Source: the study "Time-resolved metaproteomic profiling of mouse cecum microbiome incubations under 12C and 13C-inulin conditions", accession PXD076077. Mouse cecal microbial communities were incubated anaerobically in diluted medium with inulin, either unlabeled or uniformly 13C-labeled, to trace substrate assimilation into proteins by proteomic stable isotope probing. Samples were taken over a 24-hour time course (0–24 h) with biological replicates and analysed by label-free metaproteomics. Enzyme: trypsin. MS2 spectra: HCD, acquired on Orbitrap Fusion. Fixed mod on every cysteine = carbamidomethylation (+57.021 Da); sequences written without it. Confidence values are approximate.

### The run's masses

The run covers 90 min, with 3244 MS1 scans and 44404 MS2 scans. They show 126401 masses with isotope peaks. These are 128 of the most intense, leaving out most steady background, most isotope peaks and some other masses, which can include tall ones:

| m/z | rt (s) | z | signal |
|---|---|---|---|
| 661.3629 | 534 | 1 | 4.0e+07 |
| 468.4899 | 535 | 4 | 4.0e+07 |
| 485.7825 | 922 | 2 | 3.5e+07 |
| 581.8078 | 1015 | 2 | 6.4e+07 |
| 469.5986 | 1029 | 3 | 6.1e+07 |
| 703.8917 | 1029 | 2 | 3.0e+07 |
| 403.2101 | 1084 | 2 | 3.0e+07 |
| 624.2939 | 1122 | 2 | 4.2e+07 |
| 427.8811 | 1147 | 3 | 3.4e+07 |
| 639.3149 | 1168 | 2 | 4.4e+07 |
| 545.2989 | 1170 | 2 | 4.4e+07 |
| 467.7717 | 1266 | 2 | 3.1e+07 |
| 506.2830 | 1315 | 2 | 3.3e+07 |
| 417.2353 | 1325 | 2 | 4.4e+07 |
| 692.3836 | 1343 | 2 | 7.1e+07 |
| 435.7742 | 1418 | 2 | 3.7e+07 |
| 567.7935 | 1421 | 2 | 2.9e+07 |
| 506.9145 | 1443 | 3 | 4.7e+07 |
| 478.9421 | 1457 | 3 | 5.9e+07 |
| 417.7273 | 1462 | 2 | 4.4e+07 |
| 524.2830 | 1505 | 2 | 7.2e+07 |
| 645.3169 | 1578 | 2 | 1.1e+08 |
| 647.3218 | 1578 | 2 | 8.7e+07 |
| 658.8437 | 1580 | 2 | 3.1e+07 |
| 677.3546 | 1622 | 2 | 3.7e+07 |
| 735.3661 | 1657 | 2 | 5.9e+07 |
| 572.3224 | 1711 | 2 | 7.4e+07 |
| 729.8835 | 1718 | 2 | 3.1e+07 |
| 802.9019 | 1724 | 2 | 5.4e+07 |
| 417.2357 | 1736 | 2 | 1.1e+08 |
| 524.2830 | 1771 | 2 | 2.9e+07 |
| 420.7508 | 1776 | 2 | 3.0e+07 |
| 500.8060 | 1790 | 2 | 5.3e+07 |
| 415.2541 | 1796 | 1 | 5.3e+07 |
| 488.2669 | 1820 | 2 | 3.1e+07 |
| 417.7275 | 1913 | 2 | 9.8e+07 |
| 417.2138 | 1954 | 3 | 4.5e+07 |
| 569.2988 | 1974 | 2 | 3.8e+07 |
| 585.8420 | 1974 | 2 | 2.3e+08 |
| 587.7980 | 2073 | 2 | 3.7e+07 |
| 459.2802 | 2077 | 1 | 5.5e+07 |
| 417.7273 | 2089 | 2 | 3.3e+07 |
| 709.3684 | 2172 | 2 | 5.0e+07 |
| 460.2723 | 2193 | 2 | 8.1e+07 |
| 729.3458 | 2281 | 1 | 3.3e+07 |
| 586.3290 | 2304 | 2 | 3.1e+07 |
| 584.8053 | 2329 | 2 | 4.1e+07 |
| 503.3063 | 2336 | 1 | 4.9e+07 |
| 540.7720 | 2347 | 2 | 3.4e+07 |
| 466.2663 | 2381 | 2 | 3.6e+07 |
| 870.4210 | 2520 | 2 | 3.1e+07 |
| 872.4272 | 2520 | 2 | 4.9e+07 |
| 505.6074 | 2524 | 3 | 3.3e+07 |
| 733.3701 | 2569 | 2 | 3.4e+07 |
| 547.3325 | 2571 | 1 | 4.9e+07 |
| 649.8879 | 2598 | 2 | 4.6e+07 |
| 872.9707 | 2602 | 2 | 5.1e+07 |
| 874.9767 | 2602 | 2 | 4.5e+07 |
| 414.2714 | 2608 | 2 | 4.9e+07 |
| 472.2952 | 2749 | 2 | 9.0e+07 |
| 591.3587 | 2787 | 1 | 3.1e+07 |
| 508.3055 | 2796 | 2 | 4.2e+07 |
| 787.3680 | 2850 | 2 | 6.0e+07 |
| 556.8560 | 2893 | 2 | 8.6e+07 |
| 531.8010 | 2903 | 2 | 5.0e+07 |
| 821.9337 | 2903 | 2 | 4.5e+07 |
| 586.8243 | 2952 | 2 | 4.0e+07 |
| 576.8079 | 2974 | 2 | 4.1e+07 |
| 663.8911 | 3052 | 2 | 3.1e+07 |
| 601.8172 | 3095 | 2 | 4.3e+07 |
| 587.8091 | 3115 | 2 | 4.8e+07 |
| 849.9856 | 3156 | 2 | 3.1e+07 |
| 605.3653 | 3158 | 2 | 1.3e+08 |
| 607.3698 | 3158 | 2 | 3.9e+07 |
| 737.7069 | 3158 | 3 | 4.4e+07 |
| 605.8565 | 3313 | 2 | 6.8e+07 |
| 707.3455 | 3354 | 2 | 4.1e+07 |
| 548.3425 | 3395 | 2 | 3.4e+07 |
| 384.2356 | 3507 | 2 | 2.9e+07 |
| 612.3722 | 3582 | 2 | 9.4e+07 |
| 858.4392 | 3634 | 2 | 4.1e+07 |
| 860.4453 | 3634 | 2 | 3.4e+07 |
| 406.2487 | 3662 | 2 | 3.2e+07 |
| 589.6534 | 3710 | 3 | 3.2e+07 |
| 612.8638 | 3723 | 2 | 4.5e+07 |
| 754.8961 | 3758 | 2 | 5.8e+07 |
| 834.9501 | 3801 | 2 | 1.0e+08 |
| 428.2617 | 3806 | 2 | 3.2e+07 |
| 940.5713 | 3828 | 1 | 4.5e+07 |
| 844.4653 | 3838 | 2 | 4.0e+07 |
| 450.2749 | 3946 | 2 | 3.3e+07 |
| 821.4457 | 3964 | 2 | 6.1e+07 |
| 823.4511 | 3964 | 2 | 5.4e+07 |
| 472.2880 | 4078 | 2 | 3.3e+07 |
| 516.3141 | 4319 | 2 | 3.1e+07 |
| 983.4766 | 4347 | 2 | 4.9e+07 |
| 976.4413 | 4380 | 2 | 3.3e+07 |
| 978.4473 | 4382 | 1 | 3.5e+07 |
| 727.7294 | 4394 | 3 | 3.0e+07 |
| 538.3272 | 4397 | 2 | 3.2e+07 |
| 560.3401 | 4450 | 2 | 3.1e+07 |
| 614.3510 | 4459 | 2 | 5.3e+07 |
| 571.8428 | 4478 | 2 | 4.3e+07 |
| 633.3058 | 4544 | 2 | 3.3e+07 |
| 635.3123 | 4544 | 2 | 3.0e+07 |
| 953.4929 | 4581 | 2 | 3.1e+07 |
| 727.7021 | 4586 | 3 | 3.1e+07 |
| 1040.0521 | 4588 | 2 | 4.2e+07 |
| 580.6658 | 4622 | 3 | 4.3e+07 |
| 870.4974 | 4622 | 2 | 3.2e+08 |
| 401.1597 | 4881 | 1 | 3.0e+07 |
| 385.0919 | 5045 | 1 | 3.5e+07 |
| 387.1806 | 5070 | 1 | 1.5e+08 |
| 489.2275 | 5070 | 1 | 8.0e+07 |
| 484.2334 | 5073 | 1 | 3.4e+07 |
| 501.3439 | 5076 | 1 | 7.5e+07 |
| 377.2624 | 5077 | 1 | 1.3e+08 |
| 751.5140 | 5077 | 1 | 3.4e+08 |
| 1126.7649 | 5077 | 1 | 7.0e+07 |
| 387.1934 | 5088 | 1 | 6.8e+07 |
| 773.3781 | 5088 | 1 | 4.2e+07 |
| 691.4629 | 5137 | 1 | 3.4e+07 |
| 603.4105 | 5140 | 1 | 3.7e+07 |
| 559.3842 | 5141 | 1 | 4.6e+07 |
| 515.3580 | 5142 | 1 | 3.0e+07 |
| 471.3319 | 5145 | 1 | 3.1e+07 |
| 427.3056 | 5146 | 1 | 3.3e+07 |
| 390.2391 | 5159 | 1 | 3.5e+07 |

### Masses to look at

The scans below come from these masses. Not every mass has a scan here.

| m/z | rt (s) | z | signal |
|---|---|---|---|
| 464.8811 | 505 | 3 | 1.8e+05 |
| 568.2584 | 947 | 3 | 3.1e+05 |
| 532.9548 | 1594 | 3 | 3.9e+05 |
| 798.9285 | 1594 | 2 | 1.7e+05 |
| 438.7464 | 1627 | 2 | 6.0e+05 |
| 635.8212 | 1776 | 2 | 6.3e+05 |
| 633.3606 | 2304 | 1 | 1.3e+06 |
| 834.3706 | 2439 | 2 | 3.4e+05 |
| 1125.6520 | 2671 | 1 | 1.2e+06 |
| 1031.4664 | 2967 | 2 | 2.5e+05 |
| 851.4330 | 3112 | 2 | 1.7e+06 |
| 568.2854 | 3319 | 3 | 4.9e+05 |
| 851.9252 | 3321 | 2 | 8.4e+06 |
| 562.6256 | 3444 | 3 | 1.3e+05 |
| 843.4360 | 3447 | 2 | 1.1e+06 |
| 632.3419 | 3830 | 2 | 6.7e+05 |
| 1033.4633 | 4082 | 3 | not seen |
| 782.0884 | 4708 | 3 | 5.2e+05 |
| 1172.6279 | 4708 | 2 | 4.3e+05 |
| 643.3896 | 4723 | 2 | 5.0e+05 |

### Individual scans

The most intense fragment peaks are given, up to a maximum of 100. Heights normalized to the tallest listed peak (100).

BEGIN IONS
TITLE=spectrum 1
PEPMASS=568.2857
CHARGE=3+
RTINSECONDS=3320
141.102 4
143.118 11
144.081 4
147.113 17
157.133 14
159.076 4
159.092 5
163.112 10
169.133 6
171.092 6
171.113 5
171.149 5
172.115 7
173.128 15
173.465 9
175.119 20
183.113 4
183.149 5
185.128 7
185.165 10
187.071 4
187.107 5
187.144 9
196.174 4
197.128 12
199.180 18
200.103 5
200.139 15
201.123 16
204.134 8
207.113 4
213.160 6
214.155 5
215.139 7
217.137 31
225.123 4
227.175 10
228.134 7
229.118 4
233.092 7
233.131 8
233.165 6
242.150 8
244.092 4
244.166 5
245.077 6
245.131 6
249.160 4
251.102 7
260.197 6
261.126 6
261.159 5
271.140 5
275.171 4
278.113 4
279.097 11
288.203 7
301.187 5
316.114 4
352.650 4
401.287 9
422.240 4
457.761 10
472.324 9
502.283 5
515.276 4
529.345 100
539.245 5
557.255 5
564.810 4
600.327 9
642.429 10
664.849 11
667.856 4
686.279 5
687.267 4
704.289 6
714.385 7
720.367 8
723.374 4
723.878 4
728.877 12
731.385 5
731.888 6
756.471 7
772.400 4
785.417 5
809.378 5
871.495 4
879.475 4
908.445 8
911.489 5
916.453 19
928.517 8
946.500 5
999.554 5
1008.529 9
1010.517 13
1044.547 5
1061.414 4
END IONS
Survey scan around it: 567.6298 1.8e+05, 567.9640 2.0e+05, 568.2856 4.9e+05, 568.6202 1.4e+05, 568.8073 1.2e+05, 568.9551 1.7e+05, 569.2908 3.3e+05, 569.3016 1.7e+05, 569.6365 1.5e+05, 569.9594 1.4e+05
Suggested sequence: QLDEAM[Oxidation]AGDNIGALLR - 0.85; alternatively other - 0.15
Peak identities:
175.119,y1 +R
288.203,y2 +L
401.287,y3 +L
472.324,y4 +A
529.345,y5 +G
642.429,y6 +I
756.471,y7 +N
871.495,y8 +D
928.517,y9 +G
999.554,y10 +A
242.150,b2 +QL
557.255,b5 +DEA
704.289,b6 +M[Oxidation]
1061.414,b10
911.489,y9-NH3
225.123,b2-NH3
539.245,b5-H2O
686.279,b6-H2O
687.267,b6-NH3
214.155,a2
244.092,int(AGD)
316.114,int(DEA)

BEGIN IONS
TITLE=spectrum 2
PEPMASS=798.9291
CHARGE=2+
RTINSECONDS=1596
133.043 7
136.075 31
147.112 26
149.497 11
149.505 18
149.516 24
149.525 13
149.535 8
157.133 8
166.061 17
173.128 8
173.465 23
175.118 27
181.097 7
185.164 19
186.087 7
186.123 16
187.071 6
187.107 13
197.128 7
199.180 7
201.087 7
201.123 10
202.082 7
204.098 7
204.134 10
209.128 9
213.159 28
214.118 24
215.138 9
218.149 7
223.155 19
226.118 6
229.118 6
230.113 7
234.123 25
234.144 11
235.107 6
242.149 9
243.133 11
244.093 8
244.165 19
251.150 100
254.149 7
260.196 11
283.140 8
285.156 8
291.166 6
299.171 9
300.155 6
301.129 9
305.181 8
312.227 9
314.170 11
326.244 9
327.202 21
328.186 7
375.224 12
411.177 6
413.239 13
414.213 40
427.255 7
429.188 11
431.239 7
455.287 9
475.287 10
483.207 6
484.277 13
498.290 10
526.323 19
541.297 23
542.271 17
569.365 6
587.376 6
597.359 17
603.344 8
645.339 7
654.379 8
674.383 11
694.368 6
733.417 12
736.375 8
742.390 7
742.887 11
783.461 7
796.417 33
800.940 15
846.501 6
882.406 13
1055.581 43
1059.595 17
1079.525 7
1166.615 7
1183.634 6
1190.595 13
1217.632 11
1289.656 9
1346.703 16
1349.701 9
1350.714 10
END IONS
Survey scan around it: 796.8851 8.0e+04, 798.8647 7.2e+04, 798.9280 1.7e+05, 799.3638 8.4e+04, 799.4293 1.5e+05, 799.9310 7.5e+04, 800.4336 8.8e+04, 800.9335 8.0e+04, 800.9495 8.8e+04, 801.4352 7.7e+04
Suggested sequence: LHYQPNAVAQGLASK - 0.99
Peak identities:
147.112,y1 +K
234.144,y2 +S
305.181,y3 +A
475.287,y5 +GL
603.344,y6 +Q
674.383,y7 +A
1055.581,y11
1183.634,y12 +Q
1346.703,y13 +Y
742.390,y14++ +H
251.150,b2 +LH
414.213,b3 +Y
542.271,b4 +Q
1166.615,y12-NH3
223.155,a2
242.149,int(AVA)
283.140,int(PNA)
285.156,int(NAV)
299.171,int(VAQ)
429.188,int(HYQ)
136.075,immonium Y
742.887,y14++ isotope

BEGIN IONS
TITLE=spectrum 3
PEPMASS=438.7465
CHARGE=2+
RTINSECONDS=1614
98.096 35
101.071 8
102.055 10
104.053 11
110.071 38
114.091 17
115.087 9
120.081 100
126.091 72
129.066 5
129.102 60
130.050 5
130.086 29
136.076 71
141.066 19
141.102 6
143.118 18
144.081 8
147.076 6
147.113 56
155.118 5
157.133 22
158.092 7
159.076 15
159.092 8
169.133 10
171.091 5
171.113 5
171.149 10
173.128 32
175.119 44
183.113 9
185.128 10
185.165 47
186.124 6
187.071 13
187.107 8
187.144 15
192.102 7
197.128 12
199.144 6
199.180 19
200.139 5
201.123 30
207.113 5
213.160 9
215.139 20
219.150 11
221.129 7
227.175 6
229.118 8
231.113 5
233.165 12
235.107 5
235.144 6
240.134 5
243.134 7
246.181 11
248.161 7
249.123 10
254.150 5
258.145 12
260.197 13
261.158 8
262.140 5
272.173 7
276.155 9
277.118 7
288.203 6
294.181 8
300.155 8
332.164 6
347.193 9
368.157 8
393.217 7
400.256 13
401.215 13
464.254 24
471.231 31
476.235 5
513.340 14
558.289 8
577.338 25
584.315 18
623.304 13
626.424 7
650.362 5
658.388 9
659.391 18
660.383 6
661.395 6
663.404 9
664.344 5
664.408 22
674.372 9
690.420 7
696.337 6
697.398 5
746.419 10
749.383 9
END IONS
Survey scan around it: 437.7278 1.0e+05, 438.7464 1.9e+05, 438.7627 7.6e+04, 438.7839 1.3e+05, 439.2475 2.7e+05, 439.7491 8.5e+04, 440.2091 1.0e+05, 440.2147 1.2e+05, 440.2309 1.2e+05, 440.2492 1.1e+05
Suggested sequence: ADILAM[Oxidation]VK - 0.90
Peak identities:
147.113,y1 +K
246.181,y2 +V
393.217,y3 +M[Oxidation]
464.254,y4 +A
577.338,y5 +L
690.420,y6 +I
187.071,b2 +AD
300.155,b3 +I
129.102,y1-H2O
130.086,y1-NH3
400.256,y4-CH4SO
513.340,y5-CH4SO
626.424,y6-CH4SO
159.076,a2
104.053,immonium M

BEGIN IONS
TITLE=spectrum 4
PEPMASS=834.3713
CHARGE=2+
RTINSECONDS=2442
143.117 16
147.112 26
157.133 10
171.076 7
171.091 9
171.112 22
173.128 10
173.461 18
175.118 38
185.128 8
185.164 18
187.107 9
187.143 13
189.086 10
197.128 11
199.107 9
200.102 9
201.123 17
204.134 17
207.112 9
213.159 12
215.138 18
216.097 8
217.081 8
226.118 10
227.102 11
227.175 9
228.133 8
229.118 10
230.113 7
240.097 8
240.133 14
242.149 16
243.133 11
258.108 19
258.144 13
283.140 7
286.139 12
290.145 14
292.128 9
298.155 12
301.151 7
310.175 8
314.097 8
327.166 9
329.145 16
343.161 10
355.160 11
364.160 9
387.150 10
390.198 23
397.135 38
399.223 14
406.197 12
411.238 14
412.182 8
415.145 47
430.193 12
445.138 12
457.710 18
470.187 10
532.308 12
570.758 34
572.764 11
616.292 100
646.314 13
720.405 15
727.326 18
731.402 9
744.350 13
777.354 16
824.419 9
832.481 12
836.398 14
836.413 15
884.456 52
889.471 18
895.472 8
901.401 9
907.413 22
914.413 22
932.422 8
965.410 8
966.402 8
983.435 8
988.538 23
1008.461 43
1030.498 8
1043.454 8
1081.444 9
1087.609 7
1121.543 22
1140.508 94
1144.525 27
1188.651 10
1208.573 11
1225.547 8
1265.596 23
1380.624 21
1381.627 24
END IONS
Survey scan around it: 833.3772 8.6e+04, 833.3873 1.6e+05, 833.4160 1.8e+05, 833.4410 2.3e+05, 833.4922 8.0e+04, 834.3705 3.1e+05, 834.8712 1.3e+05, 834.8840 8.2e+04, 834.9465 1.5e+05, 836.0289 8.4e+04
Suggested sequence: [Gln->pyro-Glu]-QSDTLPEHMNLEDR - 0.99
Peak identities:
175.118,y1 +R
290.145,y2 +D
646.314,y5 +NLE
777.354,y6 +M
914.413,y7 +H
457.710,y7++
1043.454,y8 +E
1140.508,y9 +P
570.758,y9++
314.097,b3 +[Gln->pyro-Glu]-QSD
415.145,b4 +T
397.135,b4-H2O
171.076,a2
387.150,a4
364.160,int(PEH)

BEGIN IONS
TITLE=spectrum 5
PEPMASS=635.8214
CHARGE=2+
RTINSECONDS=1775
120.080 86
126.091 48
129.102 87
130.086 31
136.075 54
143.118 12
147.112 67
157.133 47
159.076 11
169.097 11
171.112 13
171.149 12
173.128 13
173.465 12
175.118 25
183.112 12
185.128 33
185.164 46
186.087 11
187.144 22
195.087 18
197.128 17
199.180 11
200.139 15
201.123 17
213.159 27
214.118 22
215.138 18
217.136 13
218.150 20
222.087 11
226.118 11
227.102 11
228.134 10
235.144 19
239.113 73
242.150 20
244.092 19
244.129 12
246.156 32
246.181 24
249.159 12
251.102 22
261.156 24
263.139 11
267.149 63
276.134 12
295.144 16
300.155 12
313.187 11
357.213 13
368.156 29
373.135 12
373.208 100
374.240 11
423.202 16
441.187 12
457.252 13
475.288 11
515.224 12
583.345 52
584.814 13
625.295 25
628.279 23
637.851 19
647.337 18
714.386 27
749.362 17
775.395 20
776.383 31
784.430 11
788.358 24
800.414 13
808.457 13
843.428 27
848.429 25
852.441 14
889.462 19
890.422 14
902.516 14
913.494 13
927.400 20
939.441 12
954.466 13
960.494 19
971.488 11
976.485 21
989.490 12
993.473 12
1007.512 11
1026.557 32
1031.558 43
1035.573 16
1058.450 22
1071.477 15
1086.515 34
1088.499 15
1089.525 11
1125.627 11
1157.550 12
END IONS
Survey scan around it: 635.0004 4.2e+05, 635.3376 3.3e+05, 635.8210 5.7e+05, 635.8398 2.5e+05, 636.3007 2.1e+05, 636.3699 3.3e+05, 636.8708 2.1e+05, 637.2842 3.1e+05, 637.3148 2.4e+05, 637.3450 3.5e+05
Suggested sequence: LADQEMPLPEK - 0.99
Peak identities:
147.112,y1 +K
373.208,y3 +PE
583.345,y5 +PL
714.386,y6 +M
843.428,y7 +E
971.488,y8 +Q
1086.515,y9 +D
1157.550,y10 +A
185.128,b2 +LA
300.155,b3 +D
129.102,y1-H2O
130.086,y1-NH3
954.466,y8-NH3
157.133,a2
373.135,int(DQE)

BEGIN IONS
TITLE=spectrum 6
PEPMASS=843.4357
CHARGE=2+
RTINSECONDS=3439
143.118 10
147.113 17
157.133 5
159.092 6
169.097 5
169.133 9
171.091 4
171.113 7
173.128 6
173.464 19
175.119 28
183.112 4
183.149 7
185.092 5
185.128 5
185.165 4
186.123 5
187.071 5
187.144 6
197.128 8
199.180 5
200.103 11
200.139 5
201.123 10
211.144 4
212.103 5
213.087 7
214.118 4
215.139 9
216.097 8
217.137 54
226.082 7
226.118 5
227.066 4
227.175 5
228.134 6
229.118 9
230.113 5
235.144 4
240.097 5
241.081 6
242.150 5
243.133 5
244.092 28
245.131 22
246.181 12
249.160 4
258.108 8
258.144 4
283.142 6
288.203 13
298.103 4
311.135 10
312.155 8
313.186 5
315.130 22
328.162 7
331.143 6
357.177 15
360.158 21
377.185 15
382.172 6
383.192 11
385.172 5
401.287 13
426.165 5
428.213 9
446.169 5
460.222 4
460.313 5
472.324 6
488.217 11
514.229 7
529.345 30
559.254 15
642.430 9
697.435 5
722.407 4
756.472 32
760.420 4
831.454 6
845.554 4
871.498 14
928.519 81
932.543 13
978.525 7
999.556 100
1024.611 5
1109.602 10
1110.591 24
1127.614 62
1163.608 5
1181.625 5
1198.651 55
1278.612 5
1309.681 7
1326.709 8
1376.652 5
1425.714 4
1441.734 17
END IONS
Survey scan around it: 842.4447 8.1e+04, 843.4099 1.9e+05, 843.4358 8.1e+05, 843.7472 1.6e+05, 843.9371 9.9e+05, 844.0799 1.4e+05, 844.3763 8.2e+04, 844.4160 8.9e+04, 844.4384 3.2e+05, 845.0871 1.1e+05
Suggested sequence: QLDQAMAGDNIGALLR - 0.98
Peak identities:
175.119,y1 +R
288.203,y2 +L
401.287,y3 +L
472.324,y4 +A
529.345,y5 +G
642.430,y6 +I
756.472,y7 +N
871.498,y8 +D
928.519,y9 +G
999.556,y10 +A
242.150,b2 +QL
357.177,b3 +D
244.092,int(AGD)
315.130,int(DQA)
331.143,int(QAM)
428.213,int(LDQA)
446.169,int(DQAM)

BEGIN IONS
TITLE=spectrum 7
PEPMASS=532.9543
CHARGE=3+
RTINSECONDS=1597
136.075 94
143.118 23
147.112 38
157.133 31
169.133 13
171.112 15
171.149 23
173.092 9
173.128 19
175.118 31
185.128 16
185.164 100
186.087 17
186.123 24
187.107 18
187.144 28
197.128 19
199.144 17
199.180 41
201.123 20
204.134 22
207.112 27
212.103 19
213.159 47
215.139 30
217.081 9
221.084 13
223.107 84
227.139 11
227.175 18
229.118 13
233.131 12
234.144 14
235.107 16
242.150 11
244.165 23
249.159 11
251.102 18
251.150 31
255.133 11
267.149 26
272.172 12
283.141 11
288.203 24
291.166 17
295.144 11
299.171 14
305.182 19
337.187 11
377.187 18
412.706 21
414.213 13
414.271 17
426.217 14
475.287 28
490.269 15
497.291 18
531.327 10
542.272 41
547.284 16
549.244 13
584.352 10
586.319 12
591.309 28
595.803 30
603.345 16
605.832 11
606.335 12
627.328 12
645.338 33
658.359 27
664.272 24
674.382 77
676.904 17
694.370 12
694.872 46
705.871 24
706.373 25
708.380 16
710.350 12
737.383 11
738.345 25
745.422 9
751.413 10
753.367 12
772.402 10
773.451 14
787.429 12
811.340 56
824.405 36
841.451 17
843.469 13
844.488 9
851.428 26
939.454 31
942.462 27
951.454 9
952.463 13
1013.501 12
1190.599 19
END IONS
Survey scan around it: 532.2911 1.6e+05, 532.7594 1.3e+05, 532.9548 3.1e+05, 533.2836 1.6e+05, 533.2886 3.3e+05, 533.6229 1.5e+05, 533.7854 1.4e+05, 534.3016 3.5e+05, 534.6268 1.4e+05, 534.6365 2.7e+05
The same neutral mass as scan 2, in a different charge state and at about the same time. The peaks in common include scan 2's b3, b4, y1, y2, y3, y5, y6 and y7.
Suggested sequence: LHYQPNAVAQGLASK - 0.99
Peak identities:
147.112,y1 +K
234.144,y2 +S
305.182,y3 +A
475.287,y5 +GL
603.345,y6 +Q
674.382,y7 +A
773.451,y8 +V
844.488,y9 +A
251.150,b2 +LH
414.213,b3 +Y
542.272,b4 +Q
753.367,b6 +PN
377.187,b6++
824.405,b7 +A
412.706,b7++
201.123,y4-NH3++
586.319,y6-NH3
242.150,int(AVA)
283.141,int(PNA)
299.171,int(VAQ)
136.075,immonium Y

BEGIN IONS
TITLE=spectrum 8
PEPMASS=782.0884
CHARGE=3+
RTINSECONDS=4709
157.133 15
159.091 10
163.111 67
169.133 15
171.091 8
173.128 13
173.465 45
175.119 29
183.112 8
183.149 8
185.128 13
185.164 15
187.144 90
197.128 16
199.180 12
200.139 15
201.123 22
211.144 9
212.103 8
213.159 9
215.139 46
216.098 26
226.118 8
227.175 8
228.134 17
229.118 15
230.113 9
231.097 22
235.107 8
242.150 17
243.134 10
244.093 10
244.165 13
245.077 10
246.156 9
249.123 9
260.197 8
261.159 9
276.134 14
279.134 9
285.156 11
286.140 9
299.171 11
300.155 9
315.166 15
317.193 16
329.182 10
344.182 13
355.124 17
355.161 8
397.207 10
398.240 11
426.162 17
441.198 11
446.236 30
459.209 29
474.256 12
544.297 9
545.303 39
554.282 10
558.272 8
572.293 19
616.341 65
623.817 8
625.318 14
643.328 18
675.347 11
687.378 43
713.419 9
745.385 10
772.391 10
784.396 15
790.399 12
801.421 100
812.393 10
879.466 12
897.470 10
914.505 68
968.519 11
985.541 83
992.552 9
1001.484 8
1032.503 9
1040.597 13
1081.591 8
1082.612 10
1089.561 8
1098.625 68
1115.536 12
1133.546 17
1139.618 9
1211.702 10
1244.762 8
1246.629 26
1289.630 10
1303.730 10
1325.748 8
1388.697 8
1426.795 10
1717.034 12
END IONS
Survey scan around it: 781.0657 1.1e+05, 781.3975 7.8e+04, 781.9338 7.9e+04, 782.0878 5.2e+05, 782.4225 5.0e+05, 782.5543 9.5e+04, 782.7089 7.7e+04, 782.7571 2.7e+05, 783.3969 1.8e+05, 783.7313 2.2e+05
Suggested sequence: TIEDIAFQTNILALNAAVEAAR - 0.99
Peak identities:
175.119,y1 +R
246.156,y2 +A
317.193,y3 +A
446.236,y4 +E
545.303,y5 +V
616.341,y6 +A
687.378,y7 +A
801.421,y8 +N
914.505,y9 +L
985.541,y10 +A
1098.625,y11 +L
1211.702,y12 +I
1325.748,y13 +N
1426.795,y14 +T
215.139,b2 +TI
344.182,b3 +E
459.209,b4 +D
572.293,b5 +I
643.328,b6 +A
790.399,b7 +F
1133.546,b10 +QTN
1246.629,b11 +I
784.396,y8-NH3
897.470,y9-NH3
968.519,y10-NH3
1081.591,y11-NH3
197.128,b2-H2O
441.198,b4-H2O
554.282,b5-H2O
625.318,b6-H2O
772.391,b7-H2O
1001.484,b9-H2O
1115.536,b10-H2O
187.144,a2
544.297,a5
157.133,int(IA-CO)
185.128,int(IA)
199.180,int(IL-CO)
200.139,int(NI-CO)
201.123,int(DI-CO)
212.103,int(QT-H2O)
216.098,int(TN)
227.175,int(IL)
228.134,int(NI)
229.118,int(DI)
230.113,int(QT)
242.150,int(AAV)
243.134,int(IE)
245.077,int(ED)
276.134,int(FQ)
299.171,int(ALN)
300.155,int(DIA)
329.182,int(TNI)

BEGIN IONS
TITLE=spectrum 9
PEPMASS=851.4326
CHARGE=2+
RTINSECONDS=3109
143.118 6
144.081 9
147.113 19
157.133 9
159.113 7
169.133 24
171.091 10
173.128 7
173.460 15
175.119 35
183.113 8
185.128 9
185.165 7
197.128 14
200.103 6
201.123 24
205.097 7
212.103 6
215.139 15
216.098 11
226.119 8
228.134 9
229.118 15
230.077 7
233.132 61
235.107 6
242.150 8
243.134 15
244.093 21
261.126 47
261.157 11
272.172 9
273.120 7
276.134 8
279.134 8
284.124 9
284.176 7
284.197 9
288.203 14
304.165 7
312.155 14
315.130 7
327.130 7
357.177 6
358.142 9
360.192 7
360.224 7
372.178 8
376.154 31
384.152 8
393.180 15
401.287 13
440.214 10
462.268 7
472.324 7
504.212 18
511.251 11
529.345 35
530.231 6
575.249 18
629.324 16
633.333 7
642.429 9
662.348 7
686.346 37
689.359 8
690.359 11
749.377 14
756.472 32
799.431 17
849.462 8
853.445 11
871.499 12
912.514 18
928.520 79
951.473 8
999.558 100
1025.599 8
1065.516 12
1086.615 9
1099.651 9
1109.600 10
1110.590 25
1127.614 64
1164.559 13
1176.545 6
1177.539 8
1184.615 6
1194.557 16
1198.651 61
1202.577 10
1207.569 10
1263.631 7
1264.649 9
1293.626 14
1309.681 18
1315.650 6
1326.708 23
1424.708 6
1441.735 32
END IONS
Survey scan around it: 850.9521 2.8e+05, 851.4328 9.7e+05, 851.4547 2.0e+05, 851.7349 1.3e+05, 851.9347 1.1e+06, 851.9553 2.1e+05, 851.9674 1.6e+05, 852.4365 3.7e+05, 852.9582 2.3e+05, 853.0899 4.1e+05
Against scan 6, this peptide measures about 15.99 Da heavier. Recurring here: that scan's y3, y4, y5, y6, y7, y8, y9 and y10.
Suggested sequence: QLDQAM[Oxidation]AGDNIGALLR - 0.99
Peak identities:
175.119,y1 +R
288.203,y2 +L
401.287,y3 +L
472.324,y4 +A
529.345,y5 +G
642.429,y6 +I
756.472,y7 +N
871.499,y8 +D
928.520,y9 +G
999.558,y10 +A
242.150,b2 +QL
357.177,b3 +D
244.093,int(AGD)
315.130,int(DQA)

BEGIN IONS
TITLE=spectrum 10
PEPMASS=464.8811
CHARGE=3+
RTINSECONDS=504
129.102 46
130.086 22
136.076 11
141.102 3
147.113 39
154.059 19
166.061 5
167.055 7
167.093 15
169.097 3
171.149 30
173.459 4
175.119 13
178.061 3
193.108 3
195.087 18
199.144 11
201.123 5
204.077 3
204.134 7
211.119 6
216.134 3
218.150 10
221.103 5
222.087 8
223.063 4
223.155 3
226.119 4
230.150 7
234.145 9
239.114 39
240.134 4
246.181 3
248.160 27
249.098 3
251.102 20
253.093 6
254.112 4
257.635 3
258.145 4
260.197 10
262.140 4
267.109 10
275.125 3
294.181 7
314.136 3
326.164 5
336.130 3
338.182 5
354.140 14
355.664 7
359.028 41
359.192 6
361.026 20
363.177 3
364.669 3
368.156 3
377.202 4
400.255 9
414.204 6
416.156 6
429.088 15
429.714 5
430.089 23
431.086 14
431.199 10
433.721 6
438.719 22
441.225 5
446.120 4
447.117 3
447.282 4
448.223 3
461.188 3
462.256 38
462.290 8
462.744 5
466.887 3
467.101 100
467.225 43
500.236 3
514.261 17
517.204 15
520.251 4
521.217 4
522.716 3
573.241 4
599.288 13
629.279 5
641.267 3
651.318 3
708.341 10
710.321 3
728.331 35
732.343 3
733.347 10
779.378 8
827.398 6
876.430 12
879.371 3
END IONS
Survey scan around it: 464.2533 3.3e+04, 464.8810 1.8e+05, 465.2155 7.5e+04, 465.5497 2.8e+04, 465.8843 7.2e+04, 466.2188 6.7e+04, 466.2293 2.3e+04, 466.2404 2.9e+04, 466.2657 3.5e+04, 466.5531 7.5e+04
Suggested sequence: THDYPAGHHETK - 0.99
Peak identities:
147.113,y1 +K
248.160,y2 +T
377.202,y3 +E
514.261,y4 +H
257.635,y4++
651.318,y5 +H
326.164,y5++
708.341,y6 +G
779.378,y7 +A
876.430,y8 +P
438.719,y8++
520.251,y9++ +Y
431.199,y11+++ +HD
239.114,b2 +TH
354.140,b3 +D
517.204,b4 +Y
879.371,b8
573.241,b10++ +HE
129.102,y1-H2O
130.086,y1-NH3
230.150,y2-H2O
359.192,y3-H2O
429.714,y8-H2O++
221.103,b2-H2O
336.130,b3-H2O
211.119,a2
226.119,int(PAG)
363.177,int(PAGH)
368.156,int(HET)
416.156,int(HDY)
461.188,int(GHHE)
500.236,int(PAGHH)
629.279,int(PAGHHE)
136.076,immonium Y

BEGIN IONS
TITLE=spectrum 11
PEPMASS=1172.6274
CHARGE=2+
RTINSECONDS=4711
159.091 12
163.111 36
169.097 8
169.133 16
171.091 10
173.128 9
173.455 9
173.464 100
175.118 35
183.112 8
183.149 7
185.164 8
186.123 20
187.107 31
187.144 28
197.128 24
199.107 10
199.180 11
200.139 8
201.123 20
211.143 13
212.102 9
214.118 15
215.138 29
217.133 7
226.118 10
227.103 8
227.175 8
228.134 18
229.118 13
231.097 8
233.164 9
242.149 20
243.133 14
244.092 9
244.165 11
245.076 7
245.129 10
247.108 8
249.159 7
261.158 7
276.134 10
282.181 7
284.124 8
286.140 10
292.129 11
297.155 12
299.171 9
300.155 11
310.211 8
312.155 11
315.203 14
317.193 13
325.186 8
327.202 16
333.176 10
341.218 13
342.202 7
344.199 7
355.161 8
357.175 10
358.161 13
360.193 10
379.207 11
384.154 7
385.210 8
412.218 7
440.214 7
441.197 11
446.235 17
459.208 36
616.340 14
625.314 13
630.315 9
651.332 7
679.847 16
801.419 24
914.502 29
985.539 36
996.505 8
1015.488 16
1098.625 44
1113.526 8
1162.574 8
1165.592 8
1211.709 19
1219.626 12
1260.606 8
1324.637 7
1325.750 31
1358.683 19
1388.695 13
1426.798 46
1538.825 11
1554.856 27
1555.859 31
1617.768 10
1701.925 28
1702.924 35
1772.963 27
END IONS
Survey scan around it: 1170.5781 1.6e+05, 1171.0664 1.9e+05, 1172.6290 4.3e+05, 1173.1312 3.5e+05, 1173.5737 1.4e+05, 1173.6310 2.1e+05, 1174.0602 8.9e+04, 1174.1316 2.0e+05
The same neutral mass as scan 8, in a different charge state and at about the same time. The peaks in common include that scan's y6, y8, y9, y10, y11, y12, y13 and y14.
Suggested sequence: TIEDIAFQTNILALNAAVEAAR - 0.99
Peak identities:
175.118,y1 +R
317.193,y3 +AA
446.235,y4 +E
616.340,y6 +AV
801.419,y8 +NA
914.502,y9 +L
985.539,y10 +A
1098.625,y11 +L
1211.709,y12 +I
1325.750,y13 +N
1426.798,y14 +T
1554.856,y15 +Q
1701.925,y16 +F
1772.963,y17 +A
215.138,b2 +TI
459.208,b4 +ED
197.128,b2-H2O
441.197,b4-H2O
625.314,b6-H2O
187.144,a2
242.149,int(AAV)
299.171,int(ALN)
300.155,int(DIA)
341.218,int(NIL)
358.161,int(IED)
1555.859,y15 isotope
1702.924,y16 isotope

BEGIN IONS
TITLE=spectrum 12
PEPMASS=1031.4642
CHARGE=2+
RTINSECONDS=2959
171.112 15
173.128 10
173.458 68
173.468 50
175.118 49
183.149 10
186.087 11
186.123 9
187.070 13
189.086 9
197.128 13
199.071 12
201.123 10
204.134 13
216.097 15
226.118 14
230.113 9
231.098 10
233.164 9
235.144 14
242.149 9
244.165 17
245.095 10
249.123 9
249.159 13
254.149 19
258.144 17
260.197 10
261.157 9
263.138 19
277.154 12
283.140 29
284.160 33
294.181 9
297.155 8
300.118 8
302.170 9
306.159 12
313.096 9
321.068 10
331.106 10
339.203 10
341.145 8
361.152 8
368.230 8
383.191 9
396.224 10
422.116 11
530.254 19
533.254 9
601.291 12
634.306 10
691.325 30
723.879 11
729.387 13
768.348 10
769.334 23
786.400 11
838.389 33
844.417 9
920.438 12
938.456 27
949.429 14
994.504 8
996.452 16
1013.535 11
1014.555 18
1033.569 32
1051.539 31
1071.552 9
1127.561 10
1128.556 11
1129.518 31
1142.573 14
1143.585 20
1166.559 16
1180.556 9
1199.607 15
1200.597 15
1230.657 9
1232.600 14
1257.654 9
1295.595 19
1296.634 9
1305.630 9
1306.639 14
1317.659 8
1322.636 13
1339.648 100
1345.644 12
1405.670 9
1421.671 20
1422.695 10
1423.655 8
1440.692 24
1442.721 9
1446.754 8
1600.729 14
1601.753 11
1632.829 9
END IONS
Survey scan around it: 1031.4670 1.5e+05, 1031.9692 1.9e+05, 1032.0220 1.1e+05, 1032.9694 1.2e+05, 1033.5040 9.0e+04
Suggested sequence: GGAQFM[Oxidation]DYSMIDKAPEER selected as M+1 - 0.40; alternatively GGAQFMDYSM[Oxidation]IDKAPEER selected as M+1 - 0.30; alternatively other - 0.30
The fragments leave the site open.
Peak identities (first sequence):
175.118,y1 +R
530.254,y4 +PEE
601.291,y5 +A
729.387,y6 +K
844.417,y7 +D
186.087,b3 +GGA

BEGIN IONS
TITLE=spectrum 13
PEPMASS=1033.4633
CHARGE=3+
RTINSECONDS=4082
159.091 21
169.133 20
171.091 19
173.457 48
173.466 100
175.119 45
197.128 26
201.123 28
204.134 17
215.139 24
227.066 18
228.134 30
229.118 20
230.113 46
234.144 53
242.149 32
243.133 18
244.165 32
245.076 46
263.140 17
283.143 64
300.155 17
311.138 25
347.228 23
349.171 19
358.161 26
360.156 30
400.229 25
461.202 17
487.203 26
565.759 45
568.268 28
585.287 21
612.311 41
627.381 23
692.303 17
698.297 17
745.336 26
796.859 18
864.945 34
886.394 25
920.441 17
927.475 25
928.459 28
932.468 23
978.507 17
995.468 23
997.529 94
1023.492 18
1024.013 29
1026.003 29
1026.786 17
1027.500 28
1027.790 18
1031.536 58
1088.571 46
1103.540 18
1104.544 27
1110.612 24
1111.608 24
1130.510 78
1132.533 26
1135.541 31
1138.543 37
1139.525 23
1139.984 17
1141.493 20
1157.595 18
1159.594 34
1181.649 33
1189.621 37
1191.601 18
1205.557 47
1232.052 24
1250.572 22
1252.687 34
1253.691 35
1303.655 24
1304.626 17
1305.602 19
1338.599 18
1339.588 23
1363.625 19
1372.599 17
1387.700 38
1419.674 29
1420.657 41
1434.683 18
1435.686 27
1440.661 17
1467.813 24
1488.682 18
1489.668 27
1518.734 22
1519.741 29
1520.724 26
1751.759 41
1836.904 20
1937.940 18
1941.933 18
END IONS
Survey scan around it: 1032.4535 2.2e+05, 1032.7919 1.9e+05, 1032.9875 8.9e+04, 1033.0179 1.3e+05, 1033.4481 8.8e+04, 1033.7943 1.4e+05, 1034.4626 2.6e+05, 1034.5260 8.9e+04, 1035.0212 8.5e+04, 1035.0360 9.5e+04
Suggested sequence: EDIEFALGSHYQDTPFDPFGHGTEEEK selected as M+3 - 0.75; alternatively EDIEFALGSHYQ[Deamidated]DTPFDPFGHGTEEEK selected as M+2 - 0.05; alternatively other - 0.20
The extra dalton could be deamidation or an isotope peak.
Peak identities (first sequence):
692.303,y6
886.394,y8 +GH
1130.510,y10 +PF
565.759,y10++
1489.668,y13 +PFD
745.336,y13++
245.076,b2 +ED
358.161,b3 +I
487.203,b4 +E
227.066,b2-H2O
1372.599,b12-H2O
1026.786,precursor-NH3+++

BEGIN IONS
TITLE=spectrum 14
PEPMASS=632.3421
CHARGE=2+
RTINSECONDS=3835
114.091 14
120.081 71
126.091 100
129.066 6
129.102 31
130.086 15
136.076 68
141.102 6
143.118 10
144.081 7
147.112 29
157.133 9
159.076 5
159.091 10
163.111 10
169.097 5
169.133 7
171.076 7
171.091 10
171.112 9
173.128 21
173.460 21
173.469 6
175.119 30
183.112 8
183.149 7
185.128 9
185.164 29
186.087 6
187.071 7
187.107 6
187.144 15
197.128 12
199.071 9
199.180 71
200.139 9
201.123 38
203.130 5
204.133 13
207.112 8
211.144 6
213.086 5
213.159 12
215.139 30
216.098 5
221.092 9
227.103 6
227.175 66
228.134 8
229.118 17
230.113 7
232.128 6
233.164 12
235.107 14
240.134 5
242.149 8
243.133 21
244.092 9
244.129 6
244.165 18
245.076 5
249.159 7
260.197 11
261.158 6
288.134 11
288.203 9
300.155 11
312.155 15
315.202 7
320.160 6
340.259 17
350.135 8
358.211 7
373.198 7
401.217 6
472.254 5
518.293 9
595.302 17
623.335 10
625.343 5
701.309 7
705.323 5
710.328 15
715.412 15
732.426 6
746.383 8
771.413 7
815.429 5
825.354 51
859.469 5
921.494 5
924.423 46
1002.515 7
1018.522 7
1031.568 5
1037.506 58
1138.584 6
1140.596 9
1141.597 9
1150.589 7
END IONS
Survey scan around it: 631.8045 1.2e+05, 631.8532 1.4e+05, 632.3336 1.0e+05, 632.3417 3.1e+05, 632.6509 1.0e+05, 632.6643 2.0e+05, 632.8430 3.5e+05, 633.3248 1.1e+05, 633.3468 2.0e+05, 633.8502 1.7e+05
Suggested sequence: ILLVDDAAFMR - 0.50; alternatively ILIVDDAAFMR - 0.50
Leucine and isoleucine cannot be told apart here.
Peak identities (first sequence):
175.119,y1 +R
595.302,y5
710.328,y6 +D
825.354,y7 +D
924.423,y8 +V
1037.506,y9 +L
1150.589,y10 +L
227.175,b2 +IL
340.259,b3 +L
199.180,a2
623.335,precursor-H2O++
120.081,immonium F

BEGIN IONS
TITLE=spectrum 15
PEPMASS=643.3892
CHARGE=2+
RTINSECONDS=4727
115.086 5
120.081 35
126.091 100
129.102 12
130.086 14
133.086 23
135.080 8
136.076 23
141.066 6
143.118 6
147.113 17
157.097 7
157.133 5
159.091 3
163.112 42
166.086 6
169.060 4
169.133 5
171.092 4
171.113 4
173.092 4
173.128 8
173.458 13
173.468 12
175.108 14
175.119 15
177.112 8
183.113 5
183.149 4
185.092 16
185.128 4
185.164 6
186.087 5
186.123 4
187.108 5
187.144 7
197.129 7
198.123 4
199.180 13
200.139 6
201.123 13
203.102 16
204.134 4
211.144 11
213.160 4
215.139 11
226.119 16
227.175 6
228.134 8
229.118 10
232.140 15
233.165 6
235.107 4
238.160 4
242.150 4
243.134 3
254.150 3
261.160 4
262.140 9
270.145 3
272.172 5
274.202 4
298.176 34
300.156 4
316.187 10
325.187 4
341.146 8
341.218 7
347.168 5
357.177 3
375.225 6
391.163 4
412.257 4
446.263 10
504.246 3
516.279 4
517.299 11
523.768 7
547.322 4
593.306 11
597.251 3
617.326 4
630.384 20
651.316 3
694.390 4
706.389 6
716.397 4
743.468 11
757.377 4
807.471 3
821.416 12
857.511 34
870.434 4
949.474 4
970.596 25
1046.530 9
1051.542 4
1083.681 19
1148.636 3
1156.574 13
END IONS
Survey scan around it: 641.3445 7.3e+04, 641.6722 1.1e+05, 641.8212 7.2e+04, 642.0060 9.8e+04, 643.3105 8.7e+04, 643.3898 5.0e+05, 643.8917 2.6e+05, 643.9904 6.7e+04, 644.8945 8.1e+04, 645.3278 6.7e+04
Suggested sequence: TTLLNILAALDK - 0.50; alternatively TTLLNIIAALDK - 0.50
Leucine and isoleucine cannot be told apart here.
Peak identities (first sequence):
147.113,y1 +K
262.140,y2 +D
375.225,y3 +L
446.263,y4 +A
517.299,y5 +A
630.384,y6 +L
743.468,y7 +I
857.511,y8 +N
970.596,y9 +L
1083.681,y10 +L
203.102,b2 +TT
316.187,b3 +L
129.102,y1-H2O
130.086,y1-NH3
185.092,b2-H2O
298.176,b3-H2O
175.108,a2
300.156,int(ALD)
341.218,int(LLN)
412.257,int(NILA)

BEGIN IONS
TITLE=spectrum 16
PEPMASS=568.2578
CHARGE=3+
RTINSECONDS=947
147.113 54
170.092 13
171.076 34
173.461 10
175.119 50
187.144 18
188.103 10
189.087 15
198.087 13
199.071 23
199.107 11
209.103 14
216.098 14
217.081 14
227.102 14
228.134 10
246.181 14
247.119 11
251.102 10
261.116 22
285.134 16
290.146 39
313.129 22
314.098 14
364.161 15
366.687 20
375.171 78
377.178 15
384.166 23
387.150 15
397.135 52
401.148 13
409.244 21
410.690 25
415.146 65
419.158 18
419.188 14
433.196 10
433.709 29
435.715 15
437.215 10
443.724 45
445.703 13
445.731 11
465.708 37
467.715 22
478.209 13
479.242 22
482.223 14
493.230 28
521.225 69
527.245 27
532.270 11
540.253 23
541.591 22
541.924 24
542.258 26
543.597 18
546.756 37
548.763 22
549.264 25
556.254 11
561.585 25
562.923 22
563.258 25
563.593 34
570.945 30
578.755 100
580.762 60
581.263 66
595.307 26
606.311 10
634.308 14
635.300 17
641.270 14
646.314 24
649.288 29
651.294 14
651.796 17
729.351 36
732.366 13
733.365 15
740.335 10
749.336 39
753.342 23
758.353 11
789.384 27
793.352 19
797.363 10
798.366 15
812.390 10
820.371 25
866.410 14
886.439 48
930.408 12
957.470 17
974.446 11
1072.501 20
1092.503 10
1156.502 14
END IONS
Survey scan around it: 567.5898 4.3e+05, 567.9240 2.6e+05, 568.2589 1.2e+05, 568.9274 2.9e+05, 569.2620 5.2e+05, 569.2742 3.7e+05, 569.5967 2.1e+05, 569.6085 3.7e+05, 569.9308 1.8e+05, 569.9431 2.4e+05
Suggested sequence: QSDTLPEHM[Oxidation]NLEDR selected as M+2 - 0.99
Peak identities:
175.119,y1 +R
290.146,y2 +D
419.188,y3 +E
532.270,y4 +L
646.314,y5 +N
793.352,y6 +M[Oxidation]
930.408,y7 +H
465.708,y7++
1156.502,y9 +PE
578.755,y9++
635.300,y10++ +L
216.098,b2 +QS
729.351,y6-CH4SO
866.410,y7-CH4SO
433.709,y7-CH4SO++
521.225,y8-H2O++
1092.503,y9-CH4SO
546.756,y9-CH4SO++
198.087,b2-H2O
199.071,b2-NH3
314.098,b3-NH3
415.146,b4-NH3
527.245,b5-H2O
753.342,b7-H2O
445.703,b8-H2O++
188.103,a2
561.585,precursor-H2O+++
364.161,int(PEH)
375.171,int(M[Oxidation]NL)

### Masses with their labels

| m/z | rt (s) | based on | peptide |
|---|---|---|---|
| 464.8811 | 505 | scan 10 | THDYPAGHHETK |
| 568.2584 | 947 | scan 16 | QSDTLPEHM[Oxidation]NLEDR selected as M+2 |
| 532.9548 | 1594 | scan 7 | LHYQPNAVAQGLASK |
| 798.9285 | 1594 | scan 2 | LHYQPNAVAQGLASK |
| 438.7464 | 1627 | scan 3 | ADILAM[Oxidation]VK |
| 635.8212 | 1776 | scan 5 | LADQEMPLPEK |
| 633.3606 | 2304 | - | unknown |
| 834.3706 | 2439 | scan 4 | [Gln->pyro-Glu]-QSDTLPEHMNLEDR |
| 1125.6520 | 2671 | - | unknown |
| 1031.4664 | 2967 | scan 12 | GGAQFM[Oxidation]DYSMIDKAPEER selected as M+1 (only a guess) |
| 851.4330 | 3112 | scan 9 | QLDQAM[Oxidation]AGDNIGALLR |
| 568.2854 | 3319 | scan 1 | QLDEAM[Oxidation]AGDNIGALLR |
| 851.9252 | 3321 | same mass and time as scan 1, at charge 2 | QLDEAM[Oxidation]AGDNIGALLR |
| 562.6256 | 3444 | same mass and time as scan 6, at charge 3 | QLDQAMAGDNIGALLR |
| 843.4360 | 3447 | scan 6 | QLDQAMAGDNIGALLR |
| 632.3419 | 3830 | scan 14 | ILLVDDAAFMR (I or L uncertain) |
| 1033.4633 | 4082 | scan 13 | EDIEFALGSHYQDTPFDPFGHGTEEEK selected as M+3 (uncertain) |
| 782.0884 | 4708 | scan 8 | TIEDIAFQTNILALNAAVEAAR |
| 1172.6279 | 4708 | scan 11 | TIEDIAFQTNILALNAAVEAAR |
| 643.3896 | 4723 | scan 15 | TTLLNILAALDK (I or L uncertain) |